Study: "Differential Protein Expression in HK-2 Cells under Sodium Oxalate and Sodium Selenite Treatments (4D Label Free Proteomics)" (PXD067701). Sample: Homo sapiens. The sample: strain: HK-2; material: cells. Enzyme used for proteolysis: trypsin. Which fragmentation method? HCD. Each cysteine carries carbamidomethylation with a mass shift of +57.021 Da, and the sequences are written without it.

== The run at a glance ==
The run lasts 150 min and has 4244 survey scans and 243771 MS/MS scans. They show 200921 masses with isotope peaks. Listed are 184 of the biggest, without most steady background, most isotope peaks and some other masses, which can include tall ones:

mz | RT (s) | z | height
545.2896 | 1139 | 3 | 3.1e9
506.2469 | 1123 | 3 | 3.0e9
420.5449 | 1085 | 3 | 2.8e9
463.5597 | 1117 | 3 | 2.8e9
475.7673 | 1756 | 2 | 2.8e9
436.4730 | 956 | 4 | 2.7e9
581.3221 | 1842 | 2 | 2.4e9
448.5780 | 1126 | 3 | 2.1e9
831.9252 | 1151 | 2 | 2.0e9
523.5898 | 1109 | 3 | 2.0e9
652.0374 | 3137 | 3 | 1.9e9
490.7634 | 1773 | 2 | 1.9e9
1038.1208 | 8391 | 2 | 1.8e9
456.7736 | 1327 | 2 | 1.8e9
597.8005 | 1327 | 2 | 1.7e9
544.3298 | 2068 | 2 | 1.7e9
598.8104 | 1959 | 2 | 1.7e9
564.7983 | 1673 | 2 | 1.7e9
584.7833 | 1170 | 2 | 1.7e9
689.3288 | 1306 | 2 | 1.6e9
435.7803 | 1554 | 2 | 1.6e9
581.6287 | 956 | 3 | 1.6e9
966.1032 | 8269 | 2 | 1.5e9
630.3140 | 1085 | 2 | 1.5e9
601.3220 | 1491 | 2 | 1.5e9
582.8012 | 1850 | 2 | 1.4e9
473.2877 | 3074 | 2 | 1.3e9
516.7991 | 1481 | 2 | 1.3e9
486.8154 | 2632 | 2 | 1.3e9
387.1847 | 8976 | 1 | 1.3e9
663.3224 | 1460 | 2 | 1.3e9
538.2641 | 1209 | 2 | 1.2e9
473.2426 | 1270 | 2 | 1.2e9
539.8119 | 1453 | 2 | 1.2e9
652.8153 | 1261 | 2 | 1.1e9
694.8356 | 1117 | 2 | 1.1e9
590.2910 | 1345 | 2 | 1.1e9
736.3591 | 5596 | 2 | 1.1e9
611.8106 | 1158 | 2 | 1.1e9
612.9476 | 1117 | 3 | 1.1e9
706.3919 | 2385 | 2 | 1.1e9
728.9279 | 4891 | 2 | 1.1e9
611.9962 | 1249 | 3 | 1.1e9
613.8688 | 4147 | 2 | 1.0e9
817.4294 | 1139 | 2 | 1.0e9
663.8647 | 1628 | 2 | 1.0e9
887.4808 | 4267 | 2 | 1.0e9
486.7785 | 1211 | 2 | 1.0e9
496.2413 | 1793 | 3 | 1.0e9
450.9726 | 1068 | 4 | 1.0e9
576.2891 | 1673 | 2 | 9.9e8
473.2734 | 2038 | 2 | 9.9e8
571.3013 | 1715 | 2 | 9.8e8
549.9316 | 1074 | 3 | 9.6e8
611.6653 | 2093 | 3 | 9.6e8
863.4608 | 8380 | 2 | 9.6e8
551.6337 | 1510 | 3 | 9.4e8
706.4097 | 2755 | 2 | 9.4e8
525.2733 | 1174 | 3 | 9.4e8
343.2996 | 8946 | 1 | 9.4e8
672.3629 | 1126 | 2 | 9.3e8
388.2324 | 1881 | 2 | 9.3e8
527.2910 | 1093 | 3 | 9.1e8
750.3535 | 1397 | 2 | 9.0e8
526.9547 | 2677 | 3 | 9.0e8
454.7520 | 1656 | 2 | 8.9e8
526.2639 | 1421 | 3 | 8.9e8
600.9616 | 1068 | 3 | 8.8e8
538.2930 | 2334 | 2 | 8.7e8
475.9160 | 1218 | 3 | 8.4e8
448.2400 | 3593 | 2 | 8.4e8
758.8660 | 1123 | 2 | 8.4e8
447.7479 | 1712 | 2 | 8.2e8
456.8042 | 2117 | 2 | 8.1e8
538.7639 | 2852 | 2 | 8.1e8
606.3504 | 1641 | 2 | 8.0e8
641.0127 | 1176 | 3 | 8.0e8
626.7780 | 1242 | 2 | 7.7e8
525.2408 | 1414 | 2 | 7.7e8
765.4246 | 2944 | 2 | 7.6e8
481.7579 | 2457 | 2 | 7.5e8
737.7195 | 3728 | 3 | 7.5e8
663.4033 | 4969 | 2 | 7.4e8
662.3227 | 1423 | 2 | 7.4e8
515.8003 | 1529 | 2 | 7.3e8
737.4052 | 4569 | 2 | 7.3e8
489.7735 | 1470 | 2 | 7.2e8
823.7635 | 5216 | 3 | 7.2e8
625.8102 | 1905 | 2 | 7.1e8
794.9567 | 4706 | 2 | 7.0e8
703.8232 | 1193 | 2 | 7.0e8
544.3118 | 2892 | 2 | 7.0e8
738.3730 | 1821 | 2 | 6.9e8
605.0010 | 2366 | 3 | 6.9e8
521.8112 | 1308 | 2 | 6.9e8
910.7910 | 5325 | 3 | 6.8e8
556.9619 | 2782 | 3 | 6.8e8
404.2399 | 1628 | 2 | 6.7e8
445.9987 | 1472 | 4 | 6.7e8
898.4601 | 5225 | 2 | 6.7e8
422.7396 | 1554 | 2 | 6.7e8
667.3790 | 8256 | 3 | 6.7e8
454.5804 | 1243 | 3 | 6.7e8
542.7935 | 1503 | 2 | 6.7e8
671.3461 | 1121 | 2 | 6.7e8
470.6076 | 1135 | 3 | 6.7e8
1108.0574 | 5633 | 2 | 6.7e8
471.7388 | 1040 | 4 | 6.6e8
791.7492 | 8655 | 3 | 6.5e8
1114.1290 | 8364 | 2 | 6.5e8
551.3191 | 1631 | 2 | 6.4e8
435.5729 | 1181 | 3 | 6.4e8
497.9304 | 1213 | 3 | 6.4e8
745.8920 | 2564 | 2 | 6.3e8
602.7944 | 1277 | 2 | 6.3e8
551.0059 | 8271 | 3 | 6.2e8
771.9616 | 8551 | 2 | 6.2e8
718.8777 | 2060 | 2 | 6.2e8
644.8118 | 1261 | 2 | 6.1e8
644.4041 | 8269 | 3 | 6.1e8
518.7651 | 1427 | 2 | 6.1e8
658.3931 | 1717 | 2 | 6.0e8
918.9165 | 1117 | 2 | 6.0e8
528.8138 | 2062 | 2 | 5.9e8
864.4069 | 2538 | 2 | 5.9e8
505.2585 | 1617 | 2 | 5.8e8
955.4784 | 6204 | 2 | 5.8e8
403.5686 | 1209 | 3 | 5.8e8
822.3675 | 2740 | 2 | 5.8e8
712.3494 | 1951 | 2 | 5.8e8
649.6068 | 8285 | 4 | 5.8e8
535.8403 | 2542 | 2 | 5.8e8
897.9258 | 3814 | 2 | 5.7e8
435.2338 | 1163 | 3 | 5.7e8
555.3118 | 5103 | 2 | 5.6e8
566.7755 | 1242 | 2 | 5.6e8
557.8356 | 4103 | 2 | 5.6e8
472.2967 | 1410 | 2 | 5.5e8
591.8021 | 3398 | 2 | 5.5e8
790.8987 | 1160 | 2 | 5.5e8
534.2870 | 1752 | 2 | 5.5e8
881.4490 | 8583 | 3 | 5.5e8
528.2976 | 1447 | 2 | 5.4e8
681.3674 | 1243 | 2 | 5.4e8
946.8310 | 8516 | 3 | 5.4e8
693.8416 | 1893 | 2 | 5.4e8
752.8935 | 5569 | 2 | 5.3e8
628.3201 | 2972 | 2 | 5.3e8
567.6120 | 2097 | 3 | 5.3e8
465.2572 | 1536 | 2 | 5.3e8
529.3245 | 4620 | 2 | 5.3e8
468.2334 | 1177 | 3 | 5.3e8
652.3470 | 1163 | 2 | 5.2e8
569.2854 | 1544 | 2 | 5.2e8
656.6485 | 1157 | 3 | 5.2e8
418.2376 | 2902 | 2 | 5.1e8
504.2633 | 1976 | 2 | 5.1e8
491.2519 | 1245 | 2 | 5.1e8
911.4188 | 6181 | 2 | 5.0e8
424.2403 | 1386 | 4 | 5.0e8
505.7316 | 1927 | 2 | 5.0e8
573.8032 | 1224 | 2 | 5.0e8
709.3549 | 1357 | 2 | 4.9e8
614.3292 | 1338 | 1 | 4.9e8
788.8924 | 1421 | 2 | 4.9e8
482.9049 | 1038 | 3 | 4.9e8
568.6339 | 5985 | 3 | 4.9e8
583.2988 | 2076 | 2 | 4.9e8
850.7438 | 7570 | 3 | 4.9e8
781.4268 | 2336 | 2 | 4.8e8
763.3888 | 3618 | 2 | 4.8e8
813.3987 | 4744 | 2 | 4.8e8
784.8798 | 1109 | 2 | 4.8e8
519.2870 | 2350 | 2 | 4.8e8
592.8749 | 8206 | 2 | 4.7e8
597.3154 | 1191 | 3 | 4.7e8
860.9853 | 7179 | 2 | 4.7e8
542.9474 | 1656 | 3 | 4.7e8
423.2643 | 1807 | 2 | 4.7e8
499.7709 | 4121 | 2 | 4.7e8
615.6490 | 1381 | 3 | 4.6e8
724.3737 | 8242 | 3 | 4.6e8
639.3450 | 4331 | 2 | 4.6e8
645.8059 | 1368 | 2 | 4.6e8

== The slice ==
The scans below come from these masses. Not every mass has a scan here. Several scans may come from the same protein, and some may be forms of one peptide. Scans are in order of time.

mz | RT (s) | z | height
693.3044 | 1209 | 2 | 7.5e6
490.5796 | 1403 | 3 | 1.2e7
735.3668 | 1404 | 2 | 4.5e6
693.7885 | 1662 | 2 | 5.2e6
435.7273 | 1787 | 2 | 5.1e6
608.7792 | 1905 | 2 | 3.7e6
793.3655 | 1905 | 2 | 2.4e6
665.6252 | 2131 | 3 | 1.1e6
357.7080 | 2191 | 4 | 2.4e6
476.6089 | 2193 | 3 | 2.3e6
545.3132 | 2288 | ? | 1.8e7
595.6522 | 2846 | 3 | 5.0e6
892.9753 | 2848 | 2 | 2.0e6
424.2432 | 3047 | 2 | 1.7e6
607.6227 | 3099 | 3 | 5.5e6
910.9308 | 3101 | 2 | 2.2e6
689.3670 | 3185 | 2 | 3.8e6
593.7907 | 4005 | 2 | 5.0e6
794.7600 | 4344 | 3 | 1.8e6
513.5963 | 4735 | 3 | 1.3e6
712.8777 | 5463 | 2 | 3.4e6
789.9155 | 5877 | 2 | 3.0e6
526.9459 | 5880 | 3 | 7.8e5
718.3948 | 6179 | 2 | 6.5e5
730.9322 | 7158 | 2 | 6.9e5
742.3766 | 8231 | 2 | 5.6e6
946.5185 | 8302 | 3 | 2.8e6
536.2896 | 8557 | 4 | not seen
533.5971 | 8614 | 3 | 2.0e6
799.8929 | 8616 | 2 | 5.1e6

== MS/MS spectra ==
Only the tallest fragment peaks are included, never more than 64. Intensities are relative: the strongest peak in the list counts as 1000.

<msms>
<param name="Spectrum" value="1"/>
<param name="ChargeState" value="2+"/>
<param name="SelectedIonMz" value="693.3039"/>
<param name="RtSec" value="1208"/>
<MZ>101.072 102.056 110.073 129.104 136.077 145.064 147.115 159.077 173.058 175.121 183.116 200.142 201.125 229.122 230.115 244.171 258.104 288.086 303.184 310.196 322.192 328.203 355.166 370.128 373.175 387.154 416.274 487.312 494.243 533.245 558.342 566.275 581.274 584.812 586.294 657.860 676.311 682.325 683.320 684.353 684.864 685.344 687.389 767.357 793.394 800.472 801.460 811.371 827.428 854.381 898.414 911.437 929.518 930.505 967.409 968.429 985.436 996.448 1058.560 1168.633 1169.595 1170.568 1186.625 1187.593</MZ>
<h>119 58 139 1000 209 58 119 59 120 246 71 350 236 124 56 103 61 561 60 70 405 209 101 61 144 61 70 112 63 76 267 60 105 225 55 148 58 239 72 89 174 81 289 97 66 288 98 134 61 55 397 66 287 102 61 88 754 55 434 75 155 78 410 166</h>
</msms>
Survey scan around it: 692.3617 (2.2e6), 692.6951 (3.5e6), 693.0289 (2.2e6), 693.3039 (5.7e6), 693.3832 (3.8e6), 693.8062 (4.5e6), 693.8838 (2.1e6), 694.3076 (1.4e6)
Proposed sequence: GDDISSETSGDFR - 0.99
Source protein: Annexin A3 (ANXA3, P12429)
Matched peaks: y1 (175.121); y2 (322.192); y4 (494.243); y5 (581.274); y6 (682.325); y7 (811.371); y9 (985.436); b2 (173.058); b3 (288.086); a2 (145.064); immonium E (102.056)

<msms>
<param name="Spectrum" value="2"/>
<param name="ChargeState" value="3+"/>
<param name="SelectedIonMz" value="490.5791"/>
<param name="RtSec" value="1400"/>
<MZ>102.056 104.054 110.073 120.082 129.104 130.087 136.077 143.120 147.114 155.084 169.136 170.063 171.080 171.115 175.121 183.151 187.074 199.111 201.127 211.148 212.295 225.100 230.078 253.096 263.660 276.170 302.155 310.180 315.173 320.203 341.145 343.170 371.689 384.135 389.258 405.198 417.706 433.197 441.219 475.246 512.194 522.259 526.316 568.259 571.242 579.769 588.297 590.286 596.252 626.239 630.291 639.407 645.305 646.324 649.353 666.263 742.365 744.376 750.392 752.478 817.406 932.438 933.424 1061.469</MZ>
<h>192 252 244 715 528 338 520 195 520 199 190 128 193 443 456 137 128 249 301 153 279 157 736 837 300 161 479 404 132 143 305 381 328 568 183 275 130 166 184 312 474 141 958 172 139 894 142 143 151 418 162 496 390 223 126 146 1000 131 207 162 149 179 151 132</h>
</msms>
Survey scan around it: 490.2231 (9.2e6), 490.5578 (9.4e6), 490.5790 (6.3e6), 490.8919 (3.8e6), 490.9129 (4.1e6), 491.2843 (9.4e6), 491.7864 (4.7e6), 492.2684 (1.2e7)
Proposed sequence: LPTPEDNLDHYR - 0.99
Source protein: Dipeptidyl peptidase 4 (DPP4, P27487)
Matched peaks: y1 (175.121); y3 (475.246); y6 (817.406); y7 (932.438); y8 (1061.469); y9²⁺ (579.769); y10²⁺ (630.291); b2 (211.148); a2 (183.151); immonium E (102.056); immonium H (110.073); immonium Y (136.077)

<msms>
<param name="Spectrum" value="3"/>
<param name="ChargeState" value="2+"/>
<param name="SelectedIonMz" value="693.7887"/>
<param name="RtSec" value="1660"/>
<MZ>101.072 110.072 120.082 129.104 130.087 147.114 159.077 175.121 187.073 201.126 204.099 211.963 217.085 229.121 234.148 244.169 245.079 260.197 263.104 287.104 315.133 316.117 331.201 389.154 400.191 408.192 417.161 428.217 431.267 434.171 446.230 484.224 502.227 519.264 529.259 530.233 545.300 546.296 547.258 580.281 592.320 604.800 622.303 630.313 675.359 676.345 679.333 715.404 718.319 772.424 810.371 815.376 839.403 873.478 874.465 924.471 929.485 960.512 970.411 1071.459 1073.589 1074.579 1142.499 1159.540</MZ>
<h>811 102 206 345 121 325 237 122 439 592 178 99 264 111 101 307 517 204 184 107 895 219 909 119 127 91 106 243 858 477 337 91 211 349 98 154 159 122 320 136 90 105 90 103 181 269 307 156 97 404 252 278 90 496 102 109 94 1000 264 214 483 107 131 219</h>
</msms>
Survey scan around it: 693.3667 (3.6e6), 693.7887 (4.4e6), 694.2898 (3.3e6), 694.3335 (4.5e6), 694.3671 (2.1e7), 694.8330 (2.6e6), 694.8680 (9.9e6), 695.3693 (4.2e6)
Proposed sequence: DEATCMGFCAPK - 0.99
Source protein: Tissue factor pathway inhibitor 2 (TFPI2, P48307)
Matched peaks: y1 (147.114); y2 (244.169); y5 (622.303); y6 (679.333); y7 (810.371); y8 (970.411); y9 (1071.459); y10 (1142.499); b2 (245.079); b3 (316.117); b4 (417.161); y1-H2O (129.104); y1-NH3 (130.087); a2 (217.085); immonium F (120.082)

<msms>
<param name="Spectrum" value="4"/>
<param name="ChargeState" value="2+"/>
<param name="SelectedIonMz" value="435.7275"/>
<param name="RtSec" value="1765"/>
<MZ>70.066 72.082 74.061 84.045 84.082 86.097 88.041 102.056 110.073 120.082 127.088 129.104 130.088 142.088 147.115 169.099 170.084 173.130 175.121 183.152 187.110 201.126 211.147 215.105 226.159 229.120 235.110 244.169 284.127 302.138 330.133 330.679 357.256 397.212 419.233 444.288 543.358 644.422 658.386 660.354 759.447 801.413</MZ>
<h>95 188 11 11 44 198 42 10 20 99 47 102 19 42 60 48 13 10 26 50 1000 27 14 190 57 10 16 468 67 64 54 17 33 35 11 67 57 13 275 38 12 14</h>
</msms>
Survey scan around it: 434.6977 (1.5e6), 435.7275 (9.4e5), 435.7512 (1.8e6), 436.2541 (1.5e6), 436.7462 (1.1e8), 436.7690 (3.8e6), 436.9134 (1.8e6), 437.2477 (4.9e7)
Proposed sequence: not identified

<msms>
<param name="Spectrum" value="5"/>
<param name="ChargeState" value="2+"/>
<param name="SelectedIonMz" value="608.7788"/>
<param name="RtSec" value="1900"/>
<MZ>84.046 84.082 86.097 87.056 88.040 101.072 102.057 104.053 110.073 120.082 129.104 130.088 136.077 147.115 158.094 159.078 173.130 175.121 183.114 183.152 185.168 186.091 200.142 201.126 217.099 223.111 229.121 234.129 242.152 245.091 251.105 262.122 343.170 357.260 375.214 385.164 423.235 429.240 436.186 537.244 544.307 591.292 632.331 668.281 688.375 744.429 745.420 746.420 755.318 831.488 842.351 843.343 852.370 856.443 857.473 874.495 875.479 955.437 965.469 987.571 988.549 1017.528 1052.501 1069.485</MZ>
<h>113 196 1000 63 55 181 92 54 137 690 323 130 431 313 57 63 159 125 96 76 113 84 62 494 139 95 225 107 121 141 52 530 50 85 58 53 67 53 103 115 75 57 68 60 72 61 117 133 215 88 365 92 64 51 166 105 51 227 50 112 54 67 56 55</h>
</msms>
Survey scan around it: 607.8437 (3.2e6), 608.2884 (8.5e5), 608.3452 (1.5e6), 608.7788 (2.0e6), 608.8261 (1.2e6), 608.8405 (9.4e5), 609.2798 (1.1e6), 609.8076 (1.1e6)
Proposed sequence: FNLSSMTCEK - 0.99
Source protein: Tissue factor pathway inhibitor 2 (TFPI2, P48307)
Matched peaks: y1 (147.115); y4 (537.244); y5 (668.281); y6 (755.318); y7 (842.351); y8 (955.437); y9 (1069.485); b2 (262.122); b3 (375.214); y1-H2O (129.104); y1-NH3 (130.088); a2 (234.129); LS-CO internal (173.130); LS-H2O internal (183.114); LS internal (201.126); immonium E-H2O (84.046); immonium K-NH3 (84.082); immonium L/I (86.097); immonium N (87.056); immonium E (102.057); immonium M (104.053); immonium F (120.082)

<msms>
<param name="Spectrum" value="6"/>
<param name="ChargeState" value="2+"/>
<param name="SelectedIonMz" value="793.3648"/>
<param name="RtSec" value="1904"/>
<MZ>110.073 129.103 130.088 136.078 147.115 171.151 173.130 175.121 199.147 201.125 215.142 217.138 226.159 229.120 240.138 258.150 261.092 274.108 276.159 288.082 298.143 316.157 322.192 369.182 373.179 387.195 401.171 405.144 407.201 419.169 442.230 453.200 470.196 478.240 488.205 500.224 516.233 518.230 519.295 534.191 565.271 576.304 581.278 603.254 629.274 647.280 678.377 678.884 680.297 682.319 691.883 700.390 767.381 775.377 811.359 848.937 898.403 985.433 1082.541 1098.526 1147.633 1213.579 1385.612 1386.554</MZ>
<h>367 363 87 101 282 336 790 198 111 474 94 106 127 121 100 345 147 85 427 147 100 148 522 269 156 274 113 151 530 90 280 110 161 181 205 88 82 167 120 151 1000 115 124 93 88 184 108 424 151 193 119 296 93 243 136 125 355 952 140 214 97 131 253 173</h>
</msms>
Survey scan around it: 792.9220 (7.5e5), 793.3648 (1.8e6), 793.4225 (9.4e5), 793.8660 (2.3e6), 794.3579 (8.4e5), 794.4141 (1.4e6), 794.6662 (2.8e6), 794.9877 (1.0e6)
Relative to scan 1, the neutral mass is about 200.12 Da heavier. The peaks in common include scan 1's y1, y2, y5, y6, y7 and y9. Moved by the same mass: that scan's b2 to 373.179 (b4 here), b3 to 488.205 (b5 here).
Proposed sequence: SLGDDISSETSGDFR - 0.99
Source protein: Annexin A3 (ANXA3, P12429)
Matched peaks: y1 (175.121); y2 (322.192); y5 (581.278); y6 (682.319); y7 (811.359); y8 (898.403); y9 (985.433); y10 (1098.526); y13 (1385.612); b2 (201.125); b3 (258.150); b4 (373.179); b5 (488.205); b3-H2O (240.138); b5-H2O (470.196); a2 (173.130); DIS-H2O internal (298.143); DIS internal (316.157); LGDD internal (401.171)

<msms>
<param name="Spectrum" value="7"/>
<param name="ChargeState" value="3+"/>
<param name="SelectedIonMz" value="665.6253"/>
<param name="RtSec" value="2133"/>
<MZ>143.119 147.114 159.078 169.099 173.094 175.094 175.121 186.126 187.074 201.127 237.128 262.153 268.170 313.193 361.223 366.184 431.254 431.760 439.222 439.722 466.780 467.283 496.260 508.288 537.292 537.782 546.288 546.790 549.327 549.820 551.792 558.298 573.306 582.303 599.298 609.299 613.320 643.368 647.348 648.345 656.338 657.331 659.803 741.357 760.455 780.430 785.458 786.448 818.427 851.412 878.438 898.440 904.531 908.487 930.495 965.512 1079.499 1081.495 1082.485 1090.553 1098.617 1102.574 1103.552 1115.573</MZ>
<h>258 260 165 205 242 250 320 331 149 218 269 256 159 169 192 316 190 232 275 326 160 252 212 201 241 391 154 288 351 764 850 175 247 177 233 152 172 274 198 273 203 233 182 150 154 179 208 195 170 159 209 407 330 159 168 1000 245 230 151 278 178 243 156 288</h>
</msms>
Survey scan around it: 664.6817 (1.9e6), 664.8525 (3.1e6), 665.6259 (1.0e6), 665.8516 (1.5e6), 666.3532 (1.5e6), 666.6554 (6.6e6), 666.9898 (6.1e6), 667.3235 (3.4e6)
Proposed sequence: DAFTYTGCGGNDNNFVSR - 0.90
Source protein: Tissue factor pathway inhibitor 2 (TFPI2, P48307)
Matched peaks: y1 (175.121); y2 (262.153); y3 (361.223); y4 (508.288); y7 (851.412); y10 (1079.499); b2 (187.074); a2 (159.078)

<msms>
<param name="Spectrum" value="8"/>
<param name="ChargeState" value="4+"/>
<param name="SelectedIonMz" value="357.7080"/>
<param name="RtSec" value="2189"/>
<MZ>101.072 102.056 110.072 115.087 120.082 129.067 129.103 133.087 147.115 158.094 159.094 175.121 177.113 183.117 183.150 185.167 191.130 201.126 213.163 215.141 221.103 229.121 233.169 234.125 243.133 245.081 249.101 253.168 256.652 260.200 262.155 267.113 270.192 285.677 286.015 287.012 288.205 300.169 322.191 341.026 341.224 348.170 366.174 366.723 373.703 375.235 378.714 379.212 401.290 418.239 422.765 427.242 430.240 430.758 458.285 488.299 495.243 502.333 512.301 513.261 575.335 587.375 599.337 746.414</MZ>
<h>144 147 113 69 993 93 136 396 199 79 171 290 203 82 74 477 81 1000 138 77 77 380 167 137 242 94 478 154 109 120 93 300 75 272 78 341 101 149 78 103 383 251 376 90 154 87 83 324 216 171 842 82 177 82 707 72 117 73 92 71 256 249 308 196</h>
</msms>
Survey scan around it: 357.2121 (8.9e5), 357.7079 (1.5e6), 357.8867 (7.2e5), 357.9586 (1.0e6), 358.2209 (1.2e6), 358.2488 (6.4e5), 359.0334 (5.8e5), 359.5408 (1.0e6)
Proposed sequence: EHVFALRPVGFR - 0.99
Source protein: Integrin beta-5 (ITGB5, P18084)
Matched peaks: y1 (175.121); y2 (322.191); y3 (379.212); y5 (575.335); y7²⁺ (422.765); y8²⁺ (458.285); b2 (267.113); b7²⁺ (427.242); y1-NH3 (158.094); b2-H2O (249.101); b3-H2O (348.170); b4-H2O (495.243); b7-H2O²⁺ (418.239); a1 (102.056); FALR internal (488.299); immonium H (110.072); immonium F (120.082)

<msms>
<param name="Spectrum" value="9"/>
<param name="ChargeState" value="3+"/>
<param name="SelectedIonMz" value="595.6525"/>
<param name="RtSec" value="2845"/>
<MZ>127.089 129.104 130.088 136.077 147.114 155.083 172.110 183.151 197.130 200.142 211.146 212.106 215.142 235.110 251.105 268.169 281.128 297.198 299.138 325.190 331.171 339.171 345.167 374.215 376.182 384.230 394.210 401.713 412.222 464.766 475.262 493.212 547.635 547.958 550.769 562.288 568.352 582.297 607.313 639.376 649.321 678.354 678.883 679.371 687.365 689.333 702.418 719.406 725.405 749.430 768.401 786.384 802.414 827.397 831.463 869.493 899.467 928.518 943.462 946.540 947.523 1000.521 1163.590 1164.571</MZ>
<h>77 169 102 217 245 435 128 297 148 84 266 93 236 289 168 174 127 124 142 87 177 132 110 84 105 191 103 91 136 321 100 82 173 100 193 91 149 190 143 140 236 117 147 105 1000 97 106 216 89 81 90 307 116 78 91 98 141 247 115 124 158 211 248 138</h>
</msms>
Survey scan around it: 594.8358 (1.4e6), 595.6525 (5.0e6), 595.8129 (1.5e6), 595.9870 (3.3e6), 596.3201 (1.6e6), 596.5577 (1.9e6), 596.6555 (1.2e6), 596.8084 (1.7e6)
Proposed sequence: SGPGLPLYTLHSSVNDK - 0.99
Source protein: Dipeptidyl peptidase 4 (DPP4, P27487)
Matched peaks: y1 (147.114); y3 (376.182); y4 (475.262); y5 (562.288); y6 (649.321); y7 (786.384); y8 (899.467); y9 (1000.521); y10 (1163.590); y10²⁺ (582.297); y12²⁺ (687.365); y15³⁺ (547.635); b4 (299.138); b5 (412.222); y1-H2O (129.104); y1-NH3 (130.088); y12-H2O²⁺ (678.354); b4-H2O (281.128); b5-H2O (394.210); a5 (384.230); GPG internal (212.106); PGL internal (268.169); GPGL internal (325.190); PLYTLH internal (725.405); immonium Y (136.077)

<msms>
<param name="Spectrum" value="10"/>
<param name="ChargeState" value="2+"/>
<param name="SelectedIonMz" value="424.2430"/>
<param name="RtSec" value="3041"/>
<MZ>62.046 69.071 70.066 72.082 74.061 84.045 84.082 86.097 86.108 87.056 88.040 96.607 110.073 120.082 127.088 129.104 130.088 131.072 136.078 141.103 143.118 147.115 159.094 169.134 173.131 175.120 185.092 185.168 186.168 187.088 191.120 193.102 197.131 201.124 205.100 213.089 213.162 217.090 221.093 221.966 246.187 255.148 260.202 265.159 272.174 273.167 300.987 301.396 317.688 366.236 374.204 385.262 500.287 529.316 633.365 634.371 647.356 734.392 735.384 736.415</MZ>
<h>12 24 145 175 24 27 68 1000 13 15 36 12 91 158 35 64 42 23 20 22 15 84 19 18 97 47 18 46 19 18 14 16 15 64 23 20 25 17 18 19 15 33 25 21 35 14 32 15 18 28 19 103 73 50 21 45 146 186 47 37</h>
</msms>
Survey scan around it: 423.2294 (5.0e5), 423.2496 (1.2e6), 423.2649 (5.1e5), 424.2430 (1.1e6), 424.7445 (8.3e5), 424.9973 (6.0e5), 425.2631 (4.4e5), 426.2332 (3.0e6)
Proposed sequence: ISFDLPR - 0.99
Source protein: Mitochondrial inner membrane m-AAA protease component AFG3L2 (AFG3L2, Q9Y4W6)
Matched peaks: y1 (175.120); y2 (272.174); y3 (385.262); y4 (500.287); y5 (647.356); y6 (734.392); b2 (201.124); y2-NH3 (255.148); a2 (173.131); immonium P (70.066); immonium L/I (86.097); immonium D (88.040); immonium F (120.082)

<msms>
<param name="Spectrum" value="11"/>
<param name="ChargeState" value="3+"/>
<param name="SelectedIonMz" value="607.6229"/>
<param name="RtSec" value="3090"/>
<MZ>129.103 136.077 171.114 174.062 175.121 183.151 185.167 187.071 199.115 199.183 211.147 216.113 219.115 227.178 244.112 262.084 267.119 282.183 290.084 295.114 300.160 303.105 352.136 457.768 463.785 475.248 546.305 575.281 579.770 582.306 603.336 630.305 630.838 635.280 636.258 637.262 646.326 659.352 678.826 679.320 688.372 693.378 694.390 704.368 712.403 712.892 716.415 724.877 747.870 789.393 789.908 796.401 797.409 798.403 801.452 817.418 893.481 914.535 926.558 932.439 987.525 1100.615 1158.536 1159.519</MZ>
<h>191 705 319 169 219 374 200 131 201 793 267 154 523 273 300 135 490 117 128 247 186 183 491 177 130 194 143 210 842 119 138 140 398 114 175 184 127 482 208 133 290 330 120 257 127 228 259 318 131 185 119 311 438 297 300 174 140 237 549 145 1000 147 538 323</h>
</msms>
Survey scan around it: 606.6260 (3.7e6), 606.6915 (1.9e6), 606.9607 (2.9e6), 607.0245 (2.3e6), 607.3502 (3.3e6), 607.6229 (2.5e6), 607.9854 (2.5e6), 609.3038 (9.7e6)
Relative to scan 2, the neutral mass is about 351.13 Da heavier. Recurring here: that scan's y1, y3, y6, y7, y9²⁺ and y10²⁺.
Proposed sequence: YMGLPTPEDNLDHYR - 0.90
Source protein: Dipeptidyl peptidase 4 (DPP4, P27487)
Matched peaks: y1 (175.121); y3 (475.248); y6 (817.418); y7 (932.439); y9 (1158.536); y9²⁺ (579.770); y10²⁺ (630.305); y11²⁺ (678.826); b2 (295.114); b3 (352.136); a2 (267.119); immonium Y (136.077)

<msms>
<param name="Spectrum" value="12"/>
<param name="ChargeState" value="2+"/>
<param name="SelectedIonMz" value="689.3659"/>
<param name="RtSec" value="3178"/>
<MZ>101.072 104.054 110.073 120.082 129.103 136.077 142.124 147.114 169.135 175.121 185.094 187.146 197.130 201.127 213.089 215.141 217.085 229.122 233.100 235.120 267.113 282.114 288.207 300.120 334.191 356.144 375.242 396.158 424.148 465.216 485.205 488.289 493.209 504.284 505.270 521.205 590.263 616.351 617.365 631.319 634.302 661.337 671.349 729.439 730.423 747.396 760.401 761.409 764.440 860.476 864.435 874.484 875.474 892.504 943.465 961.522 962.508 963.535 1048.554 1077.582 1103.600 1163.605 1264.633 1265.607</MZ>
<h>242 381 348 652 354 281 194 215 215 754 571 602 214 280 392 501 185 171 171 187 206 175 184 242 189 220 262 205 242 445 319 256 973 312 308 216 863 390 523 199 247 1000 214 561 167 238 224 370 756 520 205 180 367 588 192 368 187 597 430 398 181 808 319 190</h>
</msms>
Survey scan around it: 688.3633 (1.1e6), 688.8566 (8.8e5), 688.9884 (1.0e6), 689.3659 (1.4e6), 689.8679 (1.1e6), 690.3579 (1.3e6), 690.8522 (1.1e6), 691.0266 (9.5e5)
Proposed sequence: ITDSTMLQAIER - 0.99
Source protein: Coatomer subunit gamma-1 (COPG1, Q9Y678)
Matched peaks: y1 (175.121); y4 (488.289); y5 (616.351); y6 (729.439); y7 (860.476); y8 (961.522); y9 (1048.554); y11 (1264.633); b2 (215.141); b2-H2O (197.130); b9-H2O (943.465); a2 (187.146); immonium Q (101.072); immonium M (104.054)

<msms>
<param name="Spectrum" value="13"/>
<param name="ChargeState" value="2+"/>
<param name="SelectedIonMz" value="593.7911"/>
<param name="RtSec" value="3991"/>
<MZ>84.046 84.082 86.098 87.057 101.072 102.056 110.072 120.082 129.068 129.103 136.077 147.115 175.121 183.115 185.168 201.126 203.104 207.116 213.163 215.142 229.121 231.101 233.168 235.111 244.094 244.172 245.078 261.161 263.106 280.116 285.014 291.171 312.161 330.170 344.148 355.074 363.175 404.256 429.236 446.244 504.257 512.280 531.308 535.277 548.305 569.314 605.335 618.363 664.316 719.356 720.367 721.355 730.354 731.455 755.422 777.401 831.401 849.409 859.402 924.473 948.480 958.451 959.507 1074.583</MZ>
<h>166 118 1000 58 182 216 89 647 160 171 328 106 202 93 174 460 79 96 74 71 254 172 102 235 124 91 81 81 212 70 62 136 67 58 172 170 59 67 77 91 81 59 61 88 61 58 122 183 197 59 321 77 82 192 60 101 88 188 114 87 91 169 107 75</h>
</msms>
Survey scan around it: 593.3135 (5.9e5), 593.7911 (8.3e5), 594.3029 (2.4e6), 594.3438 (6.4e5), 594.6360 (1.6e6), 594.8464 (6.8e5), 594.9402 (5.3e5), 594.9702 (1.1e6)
Proposed sequence: FDFIESCLR - 0.75; or something unlisted - 0.25
Source protein: Coatomer subunit gamma-1 (COPG1, Q9Y678) (or a close relative), if the peptide is right
Matched peaks: y1 (175.121); y4 (535.277); y5 (664.316); y6 (777.401); y7 (924.473); b2 (263.106); a2 (235.111); IES-H2O internal (312.161); IES internal (330.170); immonium E-H2O (84.046); immonium L/I (86.098); immonium E (102.056); immonium F (120.082)

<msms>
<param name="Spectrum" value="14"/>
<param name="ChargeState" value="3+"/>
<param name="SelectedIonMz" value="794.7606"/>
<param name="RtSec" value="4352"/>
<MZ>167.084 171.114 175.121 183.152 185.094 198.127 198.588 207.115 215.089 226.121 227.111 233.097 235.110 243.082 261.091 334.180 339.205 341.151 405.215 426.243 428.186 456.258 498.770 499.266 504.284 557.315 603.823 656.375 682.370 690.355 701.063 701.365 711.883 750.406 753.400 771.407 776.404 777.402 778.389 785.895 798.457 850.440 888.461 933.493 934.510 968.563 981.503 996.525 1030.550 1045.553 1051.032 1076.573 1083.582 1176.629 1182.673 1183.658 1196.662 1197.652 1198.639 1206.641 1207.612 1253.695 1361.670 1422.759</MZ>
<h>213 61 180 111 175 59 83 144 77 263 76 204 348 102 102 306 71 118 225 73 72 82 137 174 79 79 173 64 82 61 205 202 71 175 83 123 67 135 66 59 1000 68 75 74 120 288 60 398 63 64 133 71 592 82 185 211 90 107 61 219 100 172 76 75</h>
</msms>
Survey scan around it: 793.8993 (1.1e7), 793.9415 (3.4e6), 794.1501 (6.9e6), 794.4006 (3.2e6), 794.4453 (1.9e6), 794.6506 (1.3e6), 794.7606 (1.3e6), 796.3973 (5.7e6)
Proposed sequence: APLPPMPASQSVPQDLAHIQER - 0.80; or something unlisted - 0.20
Source protein: Cordon-bleu protein-like 1 (COBLL1, Q53SF7), if the peptide is right
Matched peaks: y1 (175.121); y5 (682.370); y6 (753.400); y8 (981.503); y10 (1206.641); y10²⁺ (603.823); y16²⁺ (888.461); y19²⁺ (1051.032); b12 (1176.629)

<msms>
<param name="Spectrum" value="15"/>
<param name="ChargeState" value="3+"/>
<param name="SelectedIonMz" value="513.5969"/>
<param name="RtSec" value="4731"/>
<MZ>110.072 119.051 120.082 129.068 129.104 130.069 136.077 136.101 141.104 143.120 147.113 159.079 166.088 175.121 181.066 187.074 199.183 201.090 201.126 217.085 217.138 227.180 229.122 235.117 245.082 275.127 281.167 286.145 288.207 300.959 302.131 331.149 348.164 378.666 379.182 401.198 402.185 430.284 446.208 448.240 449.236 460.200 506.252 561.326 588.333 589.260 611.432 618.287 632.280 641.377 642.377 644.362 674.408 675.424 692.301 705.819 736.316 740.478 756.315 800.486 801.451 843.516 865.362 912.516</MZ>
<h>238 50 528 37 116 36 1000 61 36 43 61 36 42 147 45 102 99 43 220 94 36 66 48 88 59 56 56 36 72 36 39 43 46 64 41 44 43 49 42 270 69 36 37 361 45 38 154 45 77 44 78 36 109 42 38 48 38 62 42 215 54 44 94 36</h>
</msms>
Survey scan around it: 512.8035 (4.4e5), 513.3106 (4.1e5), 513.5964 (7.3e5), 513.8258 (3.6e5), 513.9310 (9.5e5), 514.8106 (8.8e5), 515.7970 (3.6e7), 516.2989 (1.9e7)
Proposed sequence: DEDKFTEILCLR - 0.99
Source protein: Annexin A3 (ANXA3, P12429)
Matched peaks: y1 (175.121); y2 (288.207); y3 (448.240); y4 (561.326); y4²⁺ (281.167); y5 (674.408); b2 (245.082); b6 (736.316); b7 (865.362); a2 (217.085); immonium F (120.082)

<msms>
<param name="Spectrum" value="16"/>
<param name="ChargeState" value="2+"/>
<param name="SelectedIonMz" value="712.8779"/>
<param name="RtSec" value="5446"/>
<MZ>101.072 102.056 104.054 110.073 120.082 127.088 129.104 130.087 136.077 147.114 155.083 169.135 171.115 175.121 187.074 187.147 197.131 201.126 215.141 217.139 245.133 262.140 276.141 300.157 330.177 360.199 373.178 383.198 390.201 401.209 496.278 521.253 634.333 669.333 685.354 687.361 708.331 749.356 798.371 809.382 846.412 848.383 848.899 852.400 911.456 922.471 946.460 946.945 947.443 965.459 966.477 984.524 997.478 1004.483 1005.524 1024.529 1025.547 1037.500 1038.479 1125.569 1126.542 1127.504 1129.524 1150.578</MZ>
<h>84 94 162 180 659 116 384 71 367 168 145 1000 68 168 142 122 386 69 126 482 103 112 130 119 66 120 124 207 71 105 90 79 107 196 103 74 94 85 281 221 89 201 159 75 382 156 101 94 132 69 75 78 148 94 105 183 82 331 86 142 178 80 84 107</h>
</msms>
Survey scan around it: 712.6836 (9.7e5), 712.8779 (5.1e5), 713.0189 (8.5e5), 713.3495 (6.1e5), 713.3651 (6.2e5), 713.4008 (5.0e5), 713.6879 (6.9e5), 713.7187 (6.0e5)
Proposed sequence: DALTLLEYTETR - 0.99
Source protein: CDK5 regulatory subunit-associated protein 3 (CDK5RAP3, Q96JB5)
Matched peaks: y1 (175.121); y5 (669.333); y6 (798.371); y7 (911.456); y8 (1024.529); y9 (1125.569); b2 (187.074); b3 (300.157); b4 (401.209); b4-H2O (383.198); b5-H2O (496.278); immonium E (102.056); immonium Y (136.077)

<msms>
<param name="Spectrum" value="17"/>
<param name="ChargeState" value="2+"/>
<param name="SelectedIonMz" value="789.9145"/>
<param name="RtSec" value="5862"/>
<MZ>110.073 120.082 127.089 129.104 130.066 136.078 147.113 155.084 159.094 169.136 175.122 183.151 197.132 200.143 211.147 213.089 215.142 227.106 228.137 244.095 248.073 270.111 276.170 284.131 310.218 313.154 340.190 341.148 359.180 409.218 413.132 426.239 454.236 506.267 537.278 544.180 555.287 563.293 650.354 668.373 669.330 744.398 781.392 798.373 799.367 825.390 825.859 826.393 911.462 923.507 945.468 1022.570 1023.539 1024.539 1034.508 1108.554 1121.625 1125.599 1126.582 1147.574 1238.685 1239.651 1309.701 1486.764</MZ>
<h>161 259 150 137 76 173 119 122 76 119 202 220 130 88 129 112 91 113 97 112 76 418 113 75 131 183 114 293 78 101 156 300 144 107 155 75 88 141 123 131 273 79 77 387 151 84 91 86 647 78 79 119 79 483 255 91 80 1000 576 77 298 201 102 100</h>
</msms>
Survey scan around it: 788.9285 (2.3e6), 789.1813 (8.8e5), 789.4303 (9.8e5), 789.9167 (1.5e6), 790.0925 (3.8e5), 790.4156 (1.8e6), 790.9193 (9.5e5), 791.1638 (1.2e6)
Relative to scan 16, this peptide measures about 154.07 Da heavier. The peaks in common include that scan's y1, y5, y6, y7 and y8. Moved by the same mass: scan 16's b2 to 341.148 (b4 here), b3 to 454.236 (b5 here), b4 to 555.287 (b6 here).
Proposed sequence: GPDALTLLEYTETR - 0.99
Source protein: CDK5 regulatory subunit-associated protein 3 (CDK5RAP3, Q96JB5)
Matched peaks: y1 (175.122); y2 (276.170); y4 (506.267); y5 (669.330); y6 (798.373); y7 (911.462); y8 (1024.539); y9 (1125.599); y9²⁺ (563.293); y10 (1238.685); y11 (1309.701); b2 (155.084); b3 (270.111); b4 (341.148); b5 (454.236); b6 (555.287); b7 (668.373); y9-NH3 (1108.554); b6-H2O (537.278); b7-H2O (650.354); a2 (127.089); a4 (313.154); a5 (426.239); parent-NH3²⁺ (781.392); LT-H2O internal (197.132); PD internal (213.089); LT internal (215.142); immonium Y (136.078)

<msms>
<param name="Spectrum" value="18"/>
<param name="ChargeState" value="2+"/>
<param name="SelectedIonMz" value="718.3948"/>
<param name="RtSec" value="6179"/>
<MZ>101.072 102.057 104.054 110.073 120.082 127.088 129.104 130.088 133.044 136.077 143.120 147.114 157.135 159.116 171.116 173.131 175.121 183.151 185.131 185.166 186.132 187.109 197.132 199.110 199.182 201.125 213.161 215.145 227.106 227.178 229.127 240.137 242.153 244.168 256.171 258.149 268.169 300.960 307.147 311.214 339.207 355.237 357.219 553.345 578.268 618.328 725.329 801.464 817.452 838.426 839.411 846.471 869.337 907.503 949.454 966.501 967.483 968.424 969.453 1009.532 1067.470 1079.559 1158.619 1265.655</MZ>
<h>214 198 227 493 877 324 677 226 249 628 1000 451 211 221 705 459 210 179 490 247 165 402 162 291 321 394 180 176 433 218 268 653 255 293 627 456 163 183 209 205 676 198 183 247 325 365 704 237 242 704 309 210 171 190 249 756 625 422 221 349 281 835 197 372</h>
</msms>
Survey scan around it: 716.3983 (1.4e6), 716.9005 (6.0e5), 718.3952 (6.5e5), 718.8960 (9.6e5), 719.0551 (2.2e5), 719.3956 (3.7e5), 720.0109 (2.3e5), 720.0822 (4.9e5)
Proposed sequence: AVSVLQLFCSSPK - 0.99
Source protein: Coatomer subunit gamma-1 (COPG1, Q9Y678) (or a close relative)
Matched peaks: y1 (147.114); y2 (244.168); y5 (578.268); y6 (725.329); y7 (838.426); y8 (966.501); y9 (1079.559); y11 (1265.655); b2 (171.116); b3 (258.149); b4 (357.219); y1-H2O (129.104); y1-NH3 (130.088); y8-NH3 (949.454); b3-H2O (240.137); b4-H2O (339.207); a2 (143.120); LQL internal (355.237); immonium Q (101.072); immonium F (120.082); immonium C(cam) (133.044)

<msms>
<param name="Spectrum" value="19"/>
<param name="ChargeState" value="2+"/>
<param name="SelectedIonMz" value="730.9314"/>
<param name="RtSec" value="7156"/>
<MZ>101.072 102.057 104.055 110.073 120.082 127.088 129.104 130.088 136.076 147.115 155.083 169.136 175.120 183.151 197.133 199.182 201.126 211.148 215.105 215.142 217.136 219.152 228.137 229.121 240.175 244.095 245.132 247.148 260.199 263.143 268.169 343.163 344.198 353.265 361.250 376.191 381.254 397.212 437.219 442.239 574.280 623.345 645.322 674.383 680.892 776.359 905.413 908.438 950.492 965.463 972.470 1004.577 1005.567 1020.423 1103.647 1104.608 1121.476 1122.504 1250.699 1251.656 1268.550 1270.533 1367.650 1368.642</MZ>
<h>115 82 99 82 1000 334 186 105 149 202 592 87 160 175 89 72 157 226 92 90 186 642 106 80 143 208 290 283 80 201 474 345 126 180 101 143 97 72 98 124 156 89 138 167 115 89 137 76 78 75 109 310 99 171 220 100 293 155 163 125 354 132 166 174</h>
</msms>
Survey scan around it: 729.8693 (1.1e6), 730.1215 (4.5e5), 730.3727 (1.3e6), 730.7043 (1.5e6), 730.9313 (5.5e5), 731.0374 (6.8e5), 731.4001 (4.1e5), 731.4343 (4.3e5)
Proposed sequence: IPFVSTDIINTLK - 0.99
Source protein: Cordon-bleu protein-like 1 (COBLL1, Q53SF7)
Matched peaks: y1 (147.115); y2 (260.199); y3 (361.250); y9 (1004.577); y10 (1103.647); y11 (1250.699); y12²⁺ (674.383); b2 (211.148); y1-H2O (129.104); y1-NH3 (130.088); a2 (183.151); immonium F (120.082)

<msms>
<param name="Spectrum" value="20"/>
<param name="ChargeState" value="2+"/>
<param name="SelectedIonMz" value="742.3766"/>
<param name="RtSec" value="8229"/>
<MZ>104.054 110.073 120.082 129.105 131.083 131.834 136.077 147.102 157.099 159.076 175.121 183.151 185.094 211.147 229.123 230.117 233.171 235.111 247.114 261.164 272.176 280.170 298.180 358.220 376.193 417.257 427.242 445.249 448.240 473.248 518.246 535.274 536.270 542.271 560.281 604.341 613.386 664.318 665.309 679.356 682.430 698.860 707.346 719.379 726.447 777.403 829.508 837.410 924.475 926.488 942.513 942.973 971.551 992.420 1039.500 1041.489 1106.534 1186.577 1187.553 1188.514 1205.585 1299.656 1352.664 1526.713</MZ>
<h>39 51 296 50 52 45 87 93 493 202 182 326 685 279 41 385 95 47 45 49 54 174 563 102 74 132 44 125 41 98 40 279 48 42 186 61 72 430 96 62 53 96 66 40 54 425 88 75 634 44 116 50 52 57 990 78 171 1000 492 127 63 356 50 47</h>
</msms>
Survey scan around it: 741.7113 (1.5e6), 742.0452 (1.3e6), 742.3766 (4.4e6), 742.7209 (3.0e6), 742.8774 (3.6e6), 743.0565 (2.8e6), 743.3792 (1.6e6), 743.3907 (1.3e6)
Proposed sequence: SPLFDFIESCLR - 0.99
Source protein: Coatomer subunit gamma-1 (COPG1, Q9Y678) (or a close relative)
Matched peaks: y1 (175.121); y3 (448.240); y4 (535.274); y5 (664.318); y6 (777.403); y7 (924.475); y8 (1039.500); y9 (1186.577); y10 (1299.656); y11²⁺ (698.860); b2 (185.094); b3 (298.180); b4 (445.249); b5 (560.281); b6 (707.346); y4-NH3 (518.246); b3-H2O (280.170); b4-H2O (427.242); b5-H2O (542.271); a2 (157.099); a4 (417.257); a6 (679.356); PL-CO internal (183.151); PL internal (211.147); LF internal (261.164); PLF internal (358.220); LFD internal (376.193); PLFD internal (473.248); immonium F (120.082)

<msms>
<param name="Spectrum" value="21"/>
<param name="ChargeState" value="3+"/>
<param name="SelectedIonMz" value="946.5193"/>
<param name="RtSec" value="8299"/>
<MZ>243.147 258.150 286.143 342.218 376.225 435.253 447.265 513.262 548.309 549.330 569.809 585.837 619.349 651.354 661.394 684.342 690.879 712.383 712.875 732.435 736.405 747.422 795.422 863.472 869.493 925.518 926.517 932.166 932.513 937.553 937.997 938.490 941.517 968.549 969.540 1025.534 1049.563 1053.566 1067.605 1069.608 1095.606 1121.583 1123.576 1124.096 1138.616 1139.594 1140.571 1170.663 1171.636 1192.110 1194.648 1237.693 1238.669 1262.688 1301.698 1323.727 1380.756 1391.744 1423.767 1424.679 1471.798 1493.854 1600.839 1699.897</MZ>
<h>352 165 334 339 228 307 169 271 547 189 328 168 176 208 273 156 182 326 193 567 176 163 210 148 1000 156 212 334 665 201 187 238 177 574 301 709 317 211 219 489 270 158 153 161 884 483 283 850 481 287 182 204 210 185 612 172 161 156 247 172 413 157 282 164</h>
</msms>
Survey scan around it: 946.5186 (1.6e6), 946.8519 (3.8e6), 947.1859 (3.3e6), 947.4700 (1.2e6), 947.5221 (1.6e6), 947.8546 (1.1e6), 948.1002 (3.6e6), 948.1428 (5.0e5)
Proposed sequence: none found

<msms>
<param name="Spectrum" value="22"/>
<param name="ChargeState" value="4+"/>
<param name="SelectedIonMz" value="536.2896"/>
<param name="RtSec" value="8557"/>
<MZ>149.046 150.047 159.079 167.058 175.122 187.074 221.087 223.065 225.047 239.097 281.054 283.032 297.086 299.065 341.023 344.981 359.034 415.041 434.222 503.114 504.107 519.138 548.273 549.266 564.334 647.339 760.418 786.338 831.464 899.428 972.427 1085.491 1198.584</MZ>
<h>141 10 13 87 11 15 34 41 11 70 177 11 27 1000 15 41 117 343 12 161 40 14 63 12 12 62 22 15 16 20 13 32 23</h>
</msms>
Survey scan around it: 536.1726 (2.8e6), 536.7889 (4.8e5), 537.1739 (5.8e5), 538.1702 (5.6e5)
Proposed sequence: GELSGHFEDLLLAIVNCVR - 0.90
Source protein: Annexin A3 (ANXA3, P12429)
Matched peaks: y1 (175.122); y3 (434.222); y4 (548.273); y5 (647.339); y6 (760.418); y7 (831.464); b2 (187.074); b9 (972.427); b10 (1085.491); b11 (1198.584); a2 (159.079)

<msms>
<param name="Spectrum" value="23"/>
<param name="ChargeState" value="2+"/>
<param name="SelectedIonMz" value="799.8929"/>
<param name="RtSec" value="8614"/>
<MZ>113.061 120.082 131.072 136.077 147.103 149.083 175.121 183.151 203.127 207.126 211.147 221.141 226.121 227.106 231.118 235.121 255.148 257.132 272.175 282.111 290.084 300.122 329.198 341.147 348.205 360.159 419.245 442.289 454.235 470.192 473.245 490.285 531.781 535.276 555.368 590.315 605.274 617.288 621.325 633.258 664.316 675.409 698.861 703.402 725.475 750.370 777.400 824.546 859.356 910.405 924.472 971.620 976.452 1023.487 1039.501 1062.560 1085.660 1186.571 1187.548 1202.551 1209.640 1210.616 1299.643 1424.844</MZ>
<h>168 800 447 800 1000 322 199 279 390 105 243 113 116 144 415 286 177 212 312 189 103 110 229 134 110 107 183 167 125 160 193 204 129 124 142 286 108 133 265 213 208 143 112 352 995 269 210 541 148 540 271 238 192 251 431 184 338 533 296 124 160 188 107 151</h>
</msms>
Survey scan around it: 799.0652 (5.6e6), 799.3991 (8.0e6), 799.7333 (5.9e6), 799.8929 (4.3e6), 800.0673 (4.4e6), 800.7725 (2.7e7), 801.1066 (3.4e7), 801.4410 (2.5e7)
Compared with scan 20, this peptide measures about 115.03 Da heavier. Recurring here: scan 20's y1, y4, y5, y6, y7, y8, y9 and y11²⁺. Shifted by that mass: that scan's b2 to 300.122 (b3 here).
Proposed sequence: DSPLFDFIESCLR - 0.99
Source protein: Coatomer subunit gamma-1 (COPG1, Q9Y678)
Matched peaks: y1 (175.121); y4 (535.276); y5 (664.316); y6 (777.400); y7 (924.472); y8 (1039.501); y9 (1186.571); y11²⁺ (698.861); b3 (300.122); b3-H2O (282.111); immonium F (120.082)

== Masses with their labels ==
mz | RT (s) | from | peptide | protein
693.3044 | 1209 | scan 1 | GDDISSETSGDFR | ANXA3
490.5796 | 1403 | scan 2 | LPTPEDNLDHYR | DPP4
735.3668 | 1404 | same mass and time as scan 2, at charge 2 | LPTPEDNLDHYR | DPP4
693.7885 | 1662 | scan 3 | DEATCMGFCAPK | TFPI2
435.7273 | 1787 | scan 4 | unassigned | -
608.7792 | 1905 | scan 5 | FNLSSMTCEK | TFPI2
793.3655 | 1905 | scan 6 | SLGDDISSETSGDFR | ANXA3
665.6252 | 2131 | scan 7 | DAFTYTGCGGNDNNFVSR | TFPI2
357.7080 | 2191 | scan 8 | EHVFALRPVGFR | ITGB5
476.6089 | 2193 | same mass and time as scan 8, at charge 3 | EHVFALRPVGFR | ITGB5
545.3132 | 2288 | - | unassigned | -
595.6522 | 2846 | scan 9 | SGPGLPLYTLHSSVNDK | DPP4
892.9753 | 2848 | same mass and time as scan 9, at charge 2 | SGPGLPLYTLHSSVNDK | DPP4
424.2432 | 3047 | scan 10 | ISFDLPR | AFG3L2
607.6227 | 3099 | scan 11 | YMGLPTPEDNLDHYR | DPP4
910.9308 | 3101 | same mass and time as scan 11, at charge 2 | YMGLPTPEDNLDHYR | DPP4
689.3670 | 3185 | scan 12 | ITDSTMLQAIER | COPG1
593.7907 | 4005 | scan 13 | FDFIESCLR (uncertain) | COPG1 (or a close relative), if the peptide is right
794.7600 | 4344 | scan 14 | APLPPMPASQSVPQDLAHIQER (uncertain) | COBLL1, if the peptide is right
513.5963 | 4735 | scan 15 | DEDKFTEILCLR | ANXA3
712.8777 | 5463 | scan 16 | DALTLLEYTETR | CDK5RAP3
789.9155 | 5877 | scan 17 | GPDALTLLEYTETR | CDK5RAP3
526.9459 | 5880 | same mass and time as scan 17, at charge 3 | GPDALTLLEYTETR | CDK5RAP3
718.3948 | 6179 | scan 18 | AVSVLQLFCSSPK | COPG1 (or a close relative)
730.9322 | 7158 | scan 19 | IPFVSTDIINTLK | COBLL1
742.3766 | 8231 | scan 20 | SPLFDFIESCLR | COPG1 (or a close relative)
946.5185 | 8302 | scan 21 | unassigned | -
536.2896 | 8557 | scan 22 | GELSGHFEDLLLAIVNCVR | ANXA3
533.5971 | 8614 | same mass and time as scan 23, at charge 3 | DSPLFDFIESCLR | COPG1
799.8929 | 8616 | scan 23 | DSPLFDFIESCLR | COPG1

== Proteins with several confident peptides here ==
- Scans 1, 6, 15 and 22: 4 peptides of Annexin A3 (ANXA3, P12429). These scans cover residues 139-153, 193-204 and 230-248 of its 323 residues.
- Scans 2, 9 and 11: 3 peptides of Dipeptidyl peptidase 4 (DPP4, P27487). These scans cover residues 473-489 and 670-684 of its 766 residues.
- Scans 3, 5 and 7: 3 peptides of Tissue factor pathway inhibitor 2 (TFPI2, P48307). These scans cover residues 115-124, 141-152 and 184-201 of its 235 residues.
- Scans 12, 18, 20 and 23: 4 peptides of Coatomer subunit gamma-1 (COPG1, Q9Y678). These scans cover residues 131-142, 248-260 and 288-300 of its 874 residues. 2 of the peptides could also come from a close relative. Scan 13 may belong here too.
- Scans 16 and 17: 2 peptides of CDK5 regulatory subunit-associated protein 3 (CDK5RAP3, Q96JB5). These scans cover residues 337-350 of its 506 residues.